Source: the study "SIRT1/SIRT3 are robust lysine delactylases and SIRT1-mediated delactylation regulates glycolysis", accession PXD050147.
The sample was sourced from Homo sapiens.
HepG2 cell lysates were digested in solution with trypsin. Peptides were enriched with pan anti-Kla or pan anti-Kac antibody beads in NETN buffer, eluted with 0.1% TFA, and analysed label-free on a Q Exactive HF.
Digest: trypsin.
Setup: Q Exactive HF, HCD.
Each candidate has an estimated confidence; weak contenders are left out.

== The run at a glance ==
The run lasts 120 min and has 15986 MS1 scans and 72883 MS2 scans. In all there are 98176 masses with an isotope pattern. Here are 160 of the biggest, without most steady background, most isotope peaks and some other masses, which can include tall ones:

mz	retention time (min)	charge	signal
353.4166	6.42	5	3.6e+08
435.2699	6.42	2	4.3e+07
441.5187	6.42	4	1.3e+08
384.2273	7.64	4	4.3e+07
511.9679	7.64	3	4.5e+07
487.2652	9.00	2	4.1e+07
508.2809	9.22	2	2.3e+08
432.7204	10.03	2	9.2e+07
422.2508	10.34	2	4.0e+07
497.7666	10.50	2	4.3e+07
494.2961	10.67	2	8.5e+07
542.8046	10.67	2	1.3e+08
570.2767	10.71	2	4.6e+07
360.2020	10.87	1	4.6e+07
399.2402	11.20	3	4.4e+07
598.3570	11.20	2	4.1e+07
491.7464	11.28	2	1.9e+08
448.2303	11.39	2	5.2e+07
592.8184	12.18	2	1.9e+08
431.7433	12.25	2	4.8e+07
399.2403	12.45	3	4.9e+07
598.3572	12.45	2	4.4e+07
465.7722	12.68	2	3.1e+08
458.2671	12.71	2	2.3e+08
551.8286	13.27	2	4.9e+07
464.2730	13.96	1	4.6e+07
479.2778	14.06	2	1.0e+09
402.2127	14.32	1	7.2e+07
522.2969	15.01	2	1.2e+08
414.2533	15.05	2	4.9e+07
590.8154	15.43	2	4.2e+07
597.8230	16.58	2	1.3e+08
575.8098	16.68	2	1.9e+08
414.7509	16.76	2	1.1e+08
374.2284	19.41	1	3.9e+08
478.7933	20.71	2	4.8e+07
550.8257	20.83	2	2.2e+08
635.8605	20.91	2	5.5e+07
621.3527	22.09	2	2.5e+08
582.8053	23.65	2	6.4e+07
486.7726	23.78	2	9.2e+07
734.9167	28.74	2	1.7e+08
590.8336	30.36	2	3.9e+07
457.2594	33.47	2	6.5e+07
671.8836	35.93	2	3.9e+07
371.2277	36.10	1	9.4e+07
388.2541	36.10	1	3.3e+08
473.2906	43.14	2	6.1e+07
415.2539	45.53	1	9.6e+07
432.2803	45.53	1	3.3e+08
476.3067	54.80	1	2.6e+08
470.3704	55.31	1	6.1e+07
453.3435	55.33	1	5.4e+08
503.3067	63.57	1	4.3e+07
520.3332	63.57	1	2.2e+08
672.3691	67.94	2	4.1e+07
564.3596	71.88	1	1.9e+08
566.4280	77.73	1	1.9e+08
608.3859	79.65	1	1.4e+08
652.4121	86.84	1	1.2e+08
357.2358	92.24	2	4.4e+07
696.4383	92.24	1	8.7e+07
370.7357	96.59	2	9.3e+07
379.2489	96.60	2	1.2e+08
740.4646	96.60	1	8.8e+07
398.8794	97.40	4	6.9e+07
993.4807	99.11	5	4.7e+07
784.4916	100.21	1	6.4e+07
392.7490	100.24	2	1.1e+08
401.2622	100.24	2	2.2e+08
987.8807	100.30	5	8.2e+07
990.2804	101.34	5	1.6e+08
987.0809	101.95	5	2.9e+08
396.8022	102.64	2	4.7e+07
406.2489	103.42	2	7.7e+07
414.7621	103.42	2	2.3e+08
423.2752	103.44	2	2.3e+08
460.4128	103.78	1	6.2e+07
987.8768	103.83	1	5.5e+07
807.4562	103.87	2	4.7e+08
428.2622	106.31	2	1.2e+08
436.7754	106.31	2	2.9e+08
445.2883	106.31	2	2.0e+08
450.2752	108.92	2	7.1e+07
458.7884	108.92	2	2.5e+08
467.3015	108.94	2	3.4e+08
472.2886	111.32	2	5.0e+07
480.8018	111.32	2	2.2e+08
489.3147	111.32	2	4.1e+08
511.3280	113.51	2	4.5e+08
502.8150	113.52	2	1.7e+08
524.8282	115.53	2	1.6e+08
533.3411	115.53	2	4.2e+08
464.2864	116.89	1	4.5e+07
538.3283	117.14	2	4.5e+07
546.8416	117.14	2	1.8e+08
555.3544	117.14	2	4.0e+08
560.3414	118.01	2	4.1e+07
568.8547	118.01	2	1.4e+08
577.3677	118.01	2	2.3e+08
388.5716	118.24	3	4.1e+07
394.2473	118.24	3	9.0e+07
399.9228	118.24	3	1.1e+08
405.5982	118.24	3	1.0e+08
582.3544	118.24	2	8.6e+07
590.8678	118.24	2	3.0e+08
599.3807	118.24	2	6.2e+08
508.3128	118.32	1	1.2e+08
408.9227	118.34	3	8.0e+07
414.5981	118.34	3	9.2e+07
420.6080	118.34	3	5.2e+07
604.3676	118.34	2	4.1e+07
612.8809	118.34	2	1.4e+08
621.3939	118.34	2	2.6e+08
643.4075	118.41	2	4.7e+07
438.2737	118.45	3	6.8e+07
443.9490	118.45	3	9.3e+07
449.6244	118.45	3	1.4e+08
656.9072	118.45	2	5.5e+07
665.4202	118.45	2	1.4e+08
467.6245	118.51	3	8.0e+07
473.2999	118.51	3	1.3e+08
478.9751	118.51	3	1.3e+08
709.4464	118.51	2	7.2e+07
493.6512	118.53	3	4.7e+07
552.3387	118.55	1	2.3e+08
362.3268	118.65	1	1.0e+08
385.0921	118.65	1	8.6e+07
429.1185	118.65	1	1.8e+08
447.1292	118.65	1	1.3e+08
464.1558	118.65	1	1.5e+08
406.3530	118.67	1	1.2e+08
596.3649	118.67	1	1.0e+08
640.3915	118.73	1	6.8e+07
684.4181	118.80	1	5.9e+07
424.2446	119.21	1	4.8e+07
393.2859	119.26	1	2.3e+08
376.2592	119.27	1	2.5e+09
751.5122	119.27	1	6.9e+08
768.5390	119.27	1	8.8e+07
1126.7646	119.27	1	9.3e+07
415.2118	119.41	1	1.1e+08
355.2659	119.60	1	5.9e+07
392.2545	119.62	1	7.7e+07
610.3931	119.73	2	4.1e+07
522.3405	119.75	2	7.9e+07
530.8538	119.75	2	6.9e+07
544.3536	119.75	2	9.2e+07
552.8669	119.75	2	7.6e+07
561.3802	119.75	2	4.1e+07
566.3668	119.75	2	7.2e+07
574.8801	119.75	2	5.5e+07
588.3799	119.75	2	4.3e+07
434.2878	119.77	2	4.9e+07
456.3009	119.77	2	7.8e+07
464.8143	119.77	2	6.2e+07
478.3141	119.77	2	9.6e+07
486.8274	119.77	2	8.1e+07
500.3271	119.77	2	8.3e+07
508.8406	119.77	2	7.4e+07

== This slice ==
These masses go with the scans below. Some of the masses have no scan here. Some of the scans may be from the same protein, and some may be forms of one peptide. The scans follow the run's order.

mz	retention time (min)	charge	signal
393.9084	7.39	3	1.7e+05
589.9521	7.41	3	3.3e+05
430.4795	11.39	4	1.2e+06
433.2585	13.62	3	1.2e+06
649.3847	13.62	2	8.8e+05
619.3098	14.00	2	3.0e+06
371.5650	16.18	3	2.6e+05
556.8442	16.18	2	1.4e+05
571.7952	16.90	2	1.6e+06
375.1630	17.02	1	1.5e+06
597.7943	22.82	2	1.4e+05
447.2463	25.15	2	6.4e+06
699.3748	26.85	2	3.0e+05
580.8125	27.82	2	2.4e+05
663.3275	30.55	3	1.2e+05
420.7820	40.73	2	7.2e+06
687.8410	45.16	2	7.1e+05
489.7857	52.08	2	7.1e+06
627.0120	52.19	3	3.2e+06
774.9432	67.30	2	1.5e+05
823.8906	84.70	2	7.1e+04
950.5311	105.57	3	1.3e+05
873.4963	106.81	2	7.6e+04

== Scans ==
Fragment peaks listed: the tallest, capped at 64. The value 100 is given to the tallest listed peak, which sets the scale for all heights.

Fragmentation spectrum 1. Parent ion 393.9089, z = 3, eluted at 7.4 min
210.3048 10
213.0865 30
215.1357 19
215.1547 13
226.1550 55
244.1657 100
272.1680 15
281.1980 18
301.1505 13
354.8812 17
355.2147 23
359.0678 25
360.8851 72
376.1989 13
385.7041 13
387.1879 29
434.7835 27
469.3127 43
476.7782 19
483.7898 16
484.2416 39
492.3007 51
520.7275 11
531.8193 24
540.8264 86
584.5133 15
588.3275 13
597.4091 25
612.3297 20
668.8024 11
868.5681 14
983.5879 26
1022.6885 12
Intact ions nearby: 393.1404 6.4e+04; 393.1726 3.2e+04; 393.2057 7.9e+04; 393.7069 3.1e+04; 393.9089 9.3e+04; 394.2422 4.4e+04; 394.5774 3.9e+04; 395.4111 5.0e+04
Peak identities: y2 +PK (244.1657), y4 +PK (469.3127), y5 +K (597.4091), y7 +AK(lac) (868.5681), y7++ (434.7835), y8 +D (983.5879), y8++ (492.3007), y9++ +P (540.8264), y9+++ (360.8851), y2-H2O (226.1550), y8-NH3++ (483.7898), y9-H2O++ (531.8193), internal PD (213.0865), internal DAK(lac) (387.1879), internal PDAK(lac) (484.2416)
Hits:
  VPDAK(lac)KPKPK | 70%
From: Chromodomain-helicase-DNA-binding protein 4 (CHD4, Q14839), if the peptide is right

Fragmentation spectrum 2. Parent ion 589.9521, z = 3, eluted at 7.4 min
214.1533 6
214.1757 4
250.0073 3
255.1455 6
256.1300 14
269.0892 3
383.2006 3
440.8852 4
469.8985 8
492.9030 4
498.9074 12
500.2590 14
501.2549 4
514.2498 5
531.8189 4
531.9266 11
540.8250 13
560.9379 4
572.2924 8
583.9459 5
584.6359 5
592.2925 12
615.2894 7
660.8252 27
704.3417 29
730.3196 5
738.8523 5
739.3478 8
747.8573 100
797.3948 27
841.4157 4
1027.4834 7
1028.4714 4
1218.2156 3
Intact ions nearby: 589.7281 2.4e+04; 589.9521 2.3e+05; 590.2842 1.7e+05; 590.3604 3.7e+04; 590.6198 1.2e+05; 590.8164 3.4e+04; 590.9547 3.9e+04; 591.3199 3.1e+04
Peak identities: y6 (500.2590), y7 +D (615.2894), y8 +D (730.3196), y10 +PK(lac) (1027.4834), y10++ (514.2498), y11++ +R (592.2925), y12++ +H (660.8252), y13++ +S (704.3417), y14++ +S (747.8573), y14+++ (498.9074), y15++ +V (797.3948), y15+++ (531.9266), y16+++ +S (560.9379), y2-NH3 (255.1455), y14-H2O++ (738.8523), y14-NH3++ (739.3478), b3-H2O (256.1300), precursor-H2O+++ (583.9459)
Hits:
  SSVSSHRPK(lac)DDGGGGPR | 85%
From: Zinc finger protein 318 (ZNF318, Q5VUA4)

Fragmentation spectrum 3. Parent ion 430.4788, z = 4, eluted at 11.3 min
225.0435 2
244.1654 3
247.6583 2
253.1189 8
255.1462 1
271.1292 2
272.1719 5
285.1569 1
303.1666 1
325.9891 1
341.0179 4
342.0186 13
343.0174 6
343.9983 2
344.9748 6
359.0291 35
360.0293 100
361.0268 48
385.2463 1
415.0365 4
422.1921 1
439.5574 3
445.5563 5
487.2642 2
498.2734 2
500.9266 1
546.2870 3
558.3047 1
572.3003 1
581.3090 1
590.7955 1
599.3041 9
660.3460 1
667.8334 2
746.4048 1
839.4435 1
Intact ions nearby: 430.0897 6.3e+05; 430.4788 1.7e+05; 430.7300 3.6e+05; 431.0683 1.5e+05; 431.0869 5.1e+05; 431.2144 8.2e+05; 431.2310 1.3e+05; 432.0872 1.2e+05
Peak identities: y2 +PR (272.1719), y4 +SQ (487.2642), y5 +A (558.3047), y8 +PPS (839.4435), y9++ +R (498.2734), y11++ +SD (599.3041), y12++ +H (667.8334), y12+++ (445.5563), b3 +K(lac)AL (385.2463), b10++ (581.3090), b12++ +AS (660.3460), y2-NH3 (255.1462), y11-NH3++ (590.7955), b10-H2O++ (572.3003), a2 (244.1654)
Hits:
  K(lac)ALHSDRPPSASQPR | 40%
From: von Willebrand factor A domain-containing protein 5A (VWA5A, O00534), if the peptide is right

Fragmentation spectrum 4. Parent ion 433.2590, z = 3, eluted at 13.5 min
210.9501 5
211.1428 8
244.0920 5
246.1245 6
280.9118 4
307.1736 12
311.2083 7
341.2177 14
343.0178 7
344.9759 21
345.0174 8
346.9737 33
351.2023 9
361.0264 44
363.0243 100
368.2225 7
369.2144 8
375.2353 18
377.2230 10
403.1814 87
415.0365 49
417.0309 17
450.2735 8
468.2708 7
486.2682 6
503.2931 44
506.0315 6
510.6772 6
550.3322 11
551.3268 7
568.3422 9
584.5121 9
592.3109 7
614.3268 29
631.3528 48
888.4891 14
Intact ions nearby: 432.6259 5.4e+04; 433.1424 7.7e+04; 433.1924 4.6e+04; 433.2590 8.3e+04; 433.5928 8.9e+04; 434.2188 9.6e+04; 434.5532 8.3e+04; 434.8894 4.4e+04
Peak identities: y2 +K(lac)R (375.2353), y3 +Q (503.2931), y4 +Q (631.3528), y7 +GTV (888.4891), b6 (568.3422), y3-NH3 (486.2682), y4-NH3 (614.3268), b5-NH3 (450.2735), b6-H2O (550.3322), internal PLGT (369.2144)
Hits:
  AKPLGTVQQK(lac)R | 90%
From: HEAT repeat-containing protein 1 (HEATR1, Q9H583)

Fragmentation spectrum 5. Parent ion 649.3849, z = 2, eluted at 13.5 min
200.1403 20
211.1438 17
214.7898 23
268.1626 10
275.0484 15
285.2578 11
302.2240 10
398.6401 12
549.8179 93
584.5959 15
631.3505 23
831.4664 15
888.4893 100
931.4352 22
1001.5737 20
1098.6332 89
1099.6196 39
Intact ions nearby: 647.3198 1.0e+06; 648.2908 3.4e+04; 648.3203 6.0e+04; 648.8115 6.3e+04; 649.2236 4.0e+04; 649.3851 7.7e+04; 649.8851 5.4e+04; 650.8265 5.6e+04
Peak identities: y4 (631.3505), y6 +TV (831.4664), y7 +G (888.4893), y8 +L (1001.5737), y9 +P (1098.6332), y9++ (549.8179), b2 +AK (200.1403), internal PL (211.1438)
Hits:
  AKPLGTVQQK(lac)R | 80%
From: HEAT repeat-containing protein 1 (HEATR1, Q9H583), if the peptide is right

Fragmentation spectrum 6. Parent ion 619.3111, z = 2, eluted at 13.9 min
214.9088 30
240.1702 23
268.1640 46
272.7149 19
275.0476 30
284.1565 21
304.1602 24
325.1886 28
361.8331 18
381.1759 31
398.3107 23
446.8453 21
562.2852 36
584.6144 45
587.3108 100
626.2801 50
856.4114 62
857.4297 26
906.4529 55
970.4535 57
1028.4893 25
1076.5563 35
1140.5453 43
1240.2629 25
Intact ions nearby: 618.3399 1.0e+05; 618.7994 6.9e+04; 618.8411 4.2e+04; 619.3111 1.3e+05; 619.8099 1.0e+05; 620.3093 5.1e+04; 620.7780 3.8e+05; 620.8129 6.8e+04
Peak identities: y3 +M(ox)SK (381.1759), y6 +TGS (626.2801), y9 +GSK(lac) (970.4535), y11 +GL (1140.5453), b3 +PGL (268.1640), b4 +G (325.1886), b9 (857.4297), y9-CH4SO (906.4529), y11-CH4SO (1076.5563), a3 (240.1702)
Hits:
  PGLGSK(lac)TGSM(ox)SK | 40%
From: Chromodomain-helicase-DNA-binding protein 4 (CHD4, Q14839), if the peptide is right

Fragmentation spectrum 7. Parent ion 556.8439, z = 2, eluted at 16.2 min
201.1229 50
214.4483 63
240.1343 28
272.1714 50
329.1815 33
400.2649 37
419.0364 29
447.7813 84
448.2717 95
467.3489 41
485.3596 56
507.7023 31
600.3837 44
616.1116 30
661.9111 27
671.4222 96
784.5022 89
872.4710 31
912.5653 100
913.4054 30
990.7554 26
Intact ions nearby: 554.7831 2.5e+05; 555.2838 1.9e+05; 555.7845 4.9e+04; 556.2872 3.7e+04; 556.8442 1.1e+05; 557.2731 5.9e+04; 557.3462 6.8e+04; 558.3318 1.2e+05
Peak identities: y2 +PR (272.1714), y3 +K (400.2649), y4 +K(lac) (600.3837), y5 +A (671.4222), y6 +I (784.5022), y7 +Q (912.5653), b2 +TV (201.1229), b3 +Q (329.1815), y7-NH3++ (448.2717)
Hits:
  TVQIAK(lac)KPR | 85%
From: Protein lin-54 homolog (LIN54, Q6MZP7)

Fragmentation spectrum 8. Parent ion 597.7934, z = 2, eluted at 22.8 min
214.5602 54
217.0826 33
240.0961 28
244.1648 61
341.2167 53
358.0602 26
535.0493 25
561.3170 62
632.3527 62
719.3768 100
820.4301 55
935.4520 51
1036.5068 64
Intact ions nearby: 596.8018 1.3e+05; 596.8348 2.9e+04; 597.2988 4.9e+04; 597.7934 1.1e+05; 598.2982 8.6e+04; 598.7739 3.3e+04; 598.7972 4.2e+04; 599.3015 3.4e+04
Peak identities: y3 +K(lac)WR (561.3170), y4 +A (632.3527), y5 +S (719.3768), y6 +T (820.4301), y7 +D (935.4520), y8 +T (1036.5068), internal TD (217.0826)
Hits:
  SATDTSAK(lac)WR | 90%
From: Nucleolus and neural progenitor protein (NEPRO, Q6NW34)

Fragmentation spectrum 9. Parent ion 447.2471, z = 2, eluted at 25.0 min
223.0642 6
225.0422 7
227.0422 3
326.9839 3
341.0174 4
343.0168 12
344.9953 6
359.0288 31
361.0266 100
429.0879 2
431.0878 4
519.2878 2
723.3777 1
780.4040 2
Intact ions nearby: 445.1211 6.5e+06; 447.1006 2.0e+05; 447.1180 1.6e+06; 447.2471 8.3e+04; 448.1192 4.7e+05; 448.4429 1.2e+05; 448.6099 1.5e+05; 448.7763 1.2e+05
Peak identities: y4 (519.2878), y6 +GF (723.3777), y7 +G (780.4040)
Hits:
  LGGFGSK(lac)R | 35%
From: Chromodomain-helicase-DNA-binding protein 4 (CHD4, Q14839), if the peptide is right

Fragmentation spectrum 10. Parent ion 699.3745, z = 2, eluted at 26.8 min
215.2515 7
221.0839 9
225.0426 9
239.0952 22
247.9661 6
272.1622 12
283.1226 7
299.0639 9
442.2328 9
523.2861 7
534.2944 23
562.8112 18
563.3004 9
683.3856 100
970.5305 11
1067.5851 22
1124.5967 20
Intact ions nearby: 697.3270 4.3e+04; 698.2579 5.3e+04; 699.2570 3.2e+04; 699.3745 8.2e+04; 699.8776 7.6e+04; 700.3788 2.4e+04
Peak identities: y6 (683.3856), y8 +SK(lac) (970.5305), y9 +P (1067.5851), y9++ (534.2944), y10 +G (1124.5967), y10++ (562.8112), internal GPSK(lac) (442.2328)
Hits:
  SSVGPSK(lac)PVSQPR | 40%
From: Spindlin-1 (SPIN1, Q9Y657), if the peptide is right

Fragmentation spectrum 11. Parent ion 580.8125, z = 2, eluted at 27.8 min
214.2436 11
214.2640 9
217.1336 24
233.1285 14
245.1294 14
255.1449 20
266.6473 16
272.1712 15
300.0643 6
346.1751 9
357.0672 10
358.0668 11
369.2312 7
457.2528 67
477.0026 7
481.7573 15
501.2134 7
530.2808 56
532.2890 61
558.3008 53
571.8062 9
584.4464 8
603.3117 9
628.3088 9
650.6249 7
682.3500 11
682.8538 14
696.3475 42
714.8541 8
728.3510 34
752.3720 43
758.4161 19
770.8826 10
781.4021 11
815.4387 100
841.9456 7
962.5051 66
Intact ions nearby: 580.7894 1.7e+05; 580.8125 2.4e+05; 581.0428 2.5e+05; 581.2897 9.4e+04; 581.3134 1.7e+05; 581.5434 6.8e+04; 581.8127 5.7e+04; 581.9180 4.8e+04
Peak identities: y4 (457.2528), y5 +T (558.3008), y6 +K(lac) (758.4161), y7 +G (815.4387), y8 +F (962.5051), y8++ (481.7573), y9++ +P (530.2808), b3 +TPF (346.1751), b5 +GK(lac) (603.3117), precursor-H2O++ (571.8062), internal PF-CO (217.1336), internal PF (245.1294)
Hits:
  TPFGK(lac)TPGQR | 90%
From: Spindlin-1 (SPIN1, Q9Y657)

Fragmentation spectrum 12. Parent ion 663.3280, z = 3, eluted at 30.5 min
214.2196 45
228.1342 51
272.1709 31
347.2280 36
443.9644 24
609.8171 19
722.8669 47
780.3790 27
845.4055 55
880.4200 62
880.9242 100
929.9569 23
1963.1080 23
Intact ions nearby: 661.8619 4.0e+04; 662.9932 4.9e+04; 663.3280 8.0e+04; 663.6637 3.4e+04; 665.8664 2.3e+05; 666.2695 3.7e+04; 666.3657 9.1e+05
Peak identities: y2 +K(lac)K (347.2280), y12++ (722.8669), y13++ +D (780.3790), y15++ +AE (880.4200), y16++ +V (929.9569), b3 +GAV (228.1342), y15++ isotope (880.9242)
Hits:
  GAVAEDGDELRTEPEAK(lac)K at M+1 | 35%
From: DNA repair nuclease/redox regulator APEX1 (APEX1, P27695), if the peptide is right

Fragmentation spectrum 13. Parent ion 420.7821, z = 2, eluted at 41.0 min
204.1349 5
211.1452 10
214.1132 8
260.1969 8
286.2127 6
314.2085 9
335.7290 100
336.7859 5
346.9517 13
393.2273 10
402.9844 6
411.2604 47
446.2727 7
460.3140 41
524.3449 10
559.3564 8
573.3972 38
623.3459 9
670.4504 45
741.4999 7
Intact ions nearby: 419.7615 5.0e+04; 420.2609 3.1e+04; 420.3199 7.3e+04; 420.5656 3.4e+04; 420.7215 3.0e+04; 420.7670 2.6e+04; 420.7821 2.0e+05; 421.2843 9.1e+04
Peak identities: y2 +IK (260.1969), y3 +K(lac) (460.3140), y4 +L (573.3972), y5 +P (670.4504), y5++ (335.7290), internal PL (211.1452), internal LK(lac)-CO (286.2127), internal LK(lac) (314.2085), internal PLK(lac) (411.2604), internal PLK(lac)I (524.3449)
Hits:
  VAPLK(lac)IK | 65%
  VAPLKIK(lac) | 5%
The doubt is over which residue is modified.
From: Chromodomain-helicase-DNA-binding protein 4 (CHD4, Q14839), if the peptide is right

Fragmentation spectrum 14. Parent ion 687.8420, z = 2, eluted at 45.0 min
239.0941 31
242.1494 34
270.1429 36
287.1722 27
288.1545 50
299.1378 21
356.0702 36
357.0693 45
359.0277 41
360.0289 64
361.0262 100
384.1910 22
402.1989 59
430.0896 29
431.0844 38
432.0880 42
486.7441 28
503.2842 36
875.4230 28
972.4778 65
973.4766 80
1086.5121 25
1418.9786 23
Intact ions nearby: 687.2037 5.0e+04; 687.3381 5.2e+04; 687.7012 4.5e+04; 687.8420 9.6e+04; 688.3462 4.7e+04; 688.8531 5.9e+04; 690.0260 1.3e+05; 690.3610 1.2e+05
Peak identities: y4 (503.2842), y7 +GWE (875.4230), y8 +P (972.4778), y8++ (486.7441), y9 +N (1086.5121), b2 +K(lac)S (288.1545), b3 +N (402.1989), b2-H2O (270.1429), b3-H2O (384.1910), y8 isotope (973.4766)
Hits:
  K(lac)SNPGWENLEK at M+1 | 40%
From: Bifunctional polynucleotide phosphatase/kinase (PNKP, Q96T60), if the peptide is right

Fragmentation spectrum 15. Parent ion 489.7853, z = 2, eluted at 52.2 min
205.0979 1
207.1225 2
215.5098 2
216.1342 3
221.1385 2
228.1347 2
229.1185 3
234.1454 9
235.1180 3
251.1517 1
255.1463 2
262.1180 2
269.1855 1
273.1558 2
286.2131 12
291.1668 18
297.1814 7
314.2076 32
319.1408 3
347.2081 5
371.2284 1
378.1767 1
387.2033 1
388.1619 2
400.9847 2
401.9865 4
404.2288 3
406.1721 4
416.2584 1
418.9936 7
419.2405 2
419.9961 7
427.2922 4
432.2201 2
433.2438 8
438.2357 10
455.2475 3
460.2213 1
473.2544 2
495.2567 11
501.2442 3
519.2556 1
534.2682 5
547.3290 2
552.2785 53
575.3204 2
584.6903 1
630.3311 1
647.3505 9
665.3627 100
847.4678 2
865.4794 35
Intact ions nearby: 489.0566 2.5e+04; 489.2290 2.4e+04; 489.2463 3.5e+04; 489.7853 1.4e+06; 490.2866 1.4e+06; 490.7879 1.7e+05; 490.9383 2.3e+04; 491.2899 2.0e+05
Peak identities: y2 +SK (234.1454), y3 +G (291.1668), y4 +F (438.2357), y5 +G (495.2567), y6 +G (552.2785), y7 +L (665.3627), y8 +K(lac) (865.4794), y8++ (433.2438), b2 +IK(lac) (314.2076), b3 +L (427.2922), y2-H2O (216.1342), y3-H2O (273.1558), y6-H2O (534.2682), y7-H2O (647.3505), y8-H2O (847.4678), b2-NH3 (297.1814), a2 (286.2131), internal GF (205.0979), internal LGG (228.1347), internal GGF (262.1180), internal GGFG (319.1408), internal K(lac)LG (371.2284)
Hits:
  IK(lac)LGGFGSK | 75%
From: Chromodomain-helicase-DNA-binding protein 4 (CHD4, Q14839), if the peptide is right

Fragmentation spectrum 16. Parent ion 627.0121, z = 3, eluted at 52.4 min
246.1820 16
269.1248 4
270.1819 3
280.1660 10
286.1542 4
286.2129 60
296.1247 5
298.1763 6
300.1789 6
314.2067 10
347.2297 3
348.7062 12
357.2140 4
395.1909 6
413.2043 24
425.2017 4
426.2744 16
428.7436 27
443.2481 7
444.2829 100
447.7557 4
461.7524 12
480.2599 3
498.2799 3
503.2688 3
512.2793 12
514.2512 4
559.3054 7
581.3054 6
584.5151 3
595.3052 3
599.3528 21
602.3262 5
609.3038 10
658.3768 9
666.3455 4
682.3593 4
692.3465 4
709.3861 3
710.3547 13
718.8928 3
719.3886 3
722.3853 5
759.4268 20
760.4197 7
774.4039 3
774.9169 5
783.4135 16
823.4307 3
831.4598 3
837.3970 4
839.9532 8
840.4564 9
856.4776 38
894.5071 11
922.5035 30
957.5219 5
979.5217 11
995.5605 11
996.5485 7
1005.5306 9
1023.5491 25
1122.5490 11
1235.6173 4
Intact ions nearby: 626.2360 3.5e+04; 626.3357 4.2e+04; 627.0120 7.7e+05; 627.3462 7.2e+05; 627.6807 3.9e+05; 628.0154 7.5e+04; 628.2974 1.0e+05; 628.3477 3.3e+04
Peak identities: y2 +VK (246.1820), y3 +T (347.2297), y4 +P (444.2829), y5 +D (559.3054), y6 +V (658.3768), y7 +T (759.4268), y8 +P (856.4776), y8++ (428.7436), y9 +T (957.5219), y13++ (718.8928), y14++ +E (783.4135), y15++ +L (839.9532), b2 +K(lac)L (314.2067), b3 +E (443.2481), b4 +R (599.3528), b4++ (300.1789), b5++ +P (348.7062), b7 +PE (922.5035), b7++ (461.7524), b8 +T (1023.5491), b8++ (512.2793), y4-H2O (426.2744), y14-H2O++ (774.4039), b8-H2O (1005.5306), b8-H2O++ (503.2688), b10-H2O++ (602.3262), a2 (286.2129), a7 (894.5071), a8 (995.5605), internal PTV-H2O (280.1660), internal PTV (298.1763), internal PTVD (413.2043), internal PPET (425.2017), internal ERPP (480.2599), y13++ isotope (719.3886), y15++ isotope (840.4564)
Hits:
  K(lac)LERPPETPTVDPTVK | 75%
From: Chromodomain-helicase-DNA-binding protein 4 (CHD4, Q14839), if the peptide is right

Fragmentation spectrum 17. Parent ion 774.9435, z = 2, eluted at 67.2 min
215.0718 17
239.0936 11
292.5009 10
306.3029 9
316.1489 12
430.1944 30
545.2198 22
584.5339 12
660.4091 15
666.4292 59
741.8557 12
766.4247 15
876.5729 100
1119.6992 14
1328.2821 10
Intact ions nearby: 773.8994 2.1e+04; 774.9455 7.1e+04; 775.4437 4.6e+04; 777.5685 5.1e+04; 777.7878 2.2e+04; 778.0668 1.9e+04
Peak identities: y6 (666.4292), y8 +PL (876.5729), y10 +DK (1119.6992), y11++ +K(lac) (660.4091), b3 +NDK(lac) (430.1944), b4 +D (545.2198), precursor-NH3++ (766.4247), internal DK(lac) (316.1489)
Hits:
  NDK(lac)DKPLPPLLAR | 40%
From: Chromodomain-helicase-DNA-binding protein 4 (CHD4, Q14839), if the peptide is right

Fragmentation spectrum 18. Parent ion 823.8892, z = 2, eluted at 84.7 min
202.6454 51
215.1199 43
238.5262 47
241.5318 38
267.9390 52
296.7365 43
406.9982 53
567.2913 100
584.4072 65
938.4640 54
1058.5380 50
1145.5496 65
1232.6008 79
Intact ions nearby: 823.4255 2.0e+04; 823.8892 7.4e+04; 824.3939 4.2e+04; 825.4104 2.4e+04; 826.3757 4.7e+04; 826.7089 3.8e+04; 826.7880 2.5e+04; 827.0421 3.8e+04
Peak identities: y4 (567.2913), y8 (1058.5380), y9 +S (1145.5496), y10 +S (1232.6008)
Hits:
  ESPTSSSFGK(lac)FSWK | 35%
From: Zinc finger protein 318 (ZNF318, Q5VUA4), if the peptide is right

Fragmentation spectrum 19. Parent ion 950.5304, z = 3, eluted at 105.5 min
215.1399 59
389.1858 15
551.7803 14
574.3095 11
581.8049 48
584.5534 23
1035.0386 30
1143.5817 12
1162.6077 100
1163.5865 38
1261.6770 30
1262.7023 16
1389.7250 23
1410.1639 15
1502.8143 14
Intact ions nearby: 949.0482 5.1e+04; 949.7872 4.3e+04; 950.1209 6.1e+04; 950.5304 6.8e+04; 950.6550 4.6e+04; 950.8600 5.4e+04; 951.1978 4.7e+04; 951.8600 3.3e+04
Peak identities: y4 (574.3095), y9 (1162.6077), y9++ (581.8049), y10 +V (1261.6770), y11 +Q (1389.7250), y12 +I (1502.8143), y17++ (1035.0386), b2 +TI (215.1399)
Hits:
  TIIPLATAPNVQQIQVPGSK(lac)FHYVR | 40%
From: Protein lin-54 homolog (LIN54, Q6MZP7), if the peptide is right

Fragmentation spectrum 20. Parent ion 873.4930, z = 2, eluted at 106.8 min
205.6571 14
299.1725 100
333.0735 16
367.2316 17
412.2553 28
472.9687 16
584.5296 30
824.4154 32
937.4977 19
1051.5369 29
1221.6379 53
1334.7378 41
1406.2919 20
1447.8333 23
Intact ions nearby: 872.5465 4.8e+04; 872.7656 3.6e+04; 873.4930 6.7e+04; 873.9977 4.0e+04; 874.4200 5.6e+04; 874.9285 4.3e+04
Peak identities: y6 (824.4154), y7 +I (937.4977), y8 +N (1051.5369), y10 +GI (1221.6379), y11 +L (1334.7378), y12 +I (1447.8333), b3 +VAQ (299.1725), b4 +I (412.2553)
Hits:
  VAQILGINIFDK(lac)SQK | 35%
  VAQILGINIFDKSQK(lac) | 5%
The doubt is over which residue is modified.
From: Zinc finger protein 318 (ZNF318, Q5VUA4), if the peptide is right

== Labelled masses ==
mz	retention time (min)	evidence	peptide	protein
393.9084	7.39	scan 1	VPDAK(lac)KPKPK (uncertain)	CHD4, if the peptide is right
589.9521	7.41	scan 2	SSVSSHRPK(lac)DDGGGGPR	ZNF318
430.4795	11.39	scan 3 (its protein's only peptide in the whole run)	K(lac)ALHSDRPPSASQPR (only a guess)	VWA5A, if the peptide is right (rests on one peptide)
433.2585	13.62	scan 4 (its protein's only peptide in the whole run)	AKPLGTVQQK(lac)R	HEATR1 (rests on one peptide)
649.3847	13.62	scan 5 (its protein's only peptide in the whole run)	AKPLGTVQQK(lac)R (uncertain)	HEATR1, if the peptide is right (rests on one peptide)
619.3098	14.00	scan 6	PGLGSK(lac)TGSM(ox)SK (only a guess)	CHD4, if the peptide is right
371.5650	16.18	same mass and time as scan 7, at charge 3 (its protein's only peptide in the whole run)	TVQIAK(lac)KPR	LIN54 (rests on one peptide)
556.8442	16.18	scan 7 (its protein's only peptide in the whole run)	TVQIAK(lac)KPR	LIN54 (rests on one peptide)
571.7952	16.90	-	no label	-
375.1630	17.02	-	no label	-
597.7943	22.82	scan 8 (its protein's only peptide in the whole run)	SATDTSAK(lac)WR	NEPRO (rests on one peptide)
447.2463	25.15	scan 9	LGGFGSK(lac)R (only a guess)	CHD4, if the peptide is right
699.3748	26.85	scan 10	SSVGPSK(lac)PVSQPR (only a guess)	SPIN1, if the peptide is right
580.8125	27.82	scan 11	TPFGK(lac)TPGQR	SPIN1
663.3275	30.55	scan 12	GAVAEDGDELRTEPEAK(lac)K at M+1 (only a guess)	APEX1, if the peptide is right
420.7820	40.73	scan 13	VAPLK(lac)IK (uncertain)	CHD4, if the peptide is right
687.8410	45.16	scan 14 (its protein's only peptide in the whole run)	K(lac)SNPGWENLEK at M+1 (only a guess)	PNKP, if the peptide is right (rests on one peptide)
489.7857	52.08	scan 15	IK(lac)LGGFGSK (uncertain)	CHD4, if the peptide is right
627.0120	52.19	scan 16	K(lac)LERPPETPTVDPTVK (uncertain)	CHD4, if the peptide is right
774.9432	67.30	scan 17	NDK(lac)DKPLPPLLAR (only a guess)	CHD4, if the peptide is right
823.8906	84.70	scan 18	ESPTSSSFGK(lac)FSWK (only a guess)	ZNF318, if the peptide is right
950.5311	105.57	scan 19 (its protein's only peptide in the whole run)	TIIPLATAPNVQQIQVPGSK(lac)FHYVR (only a guess)	LIN54, if the peptide is right (rests on one peptide)
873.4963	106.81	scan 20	VAQILGINIFDK(lac)SQK (only a guess)	ZNF318, if the peptide is right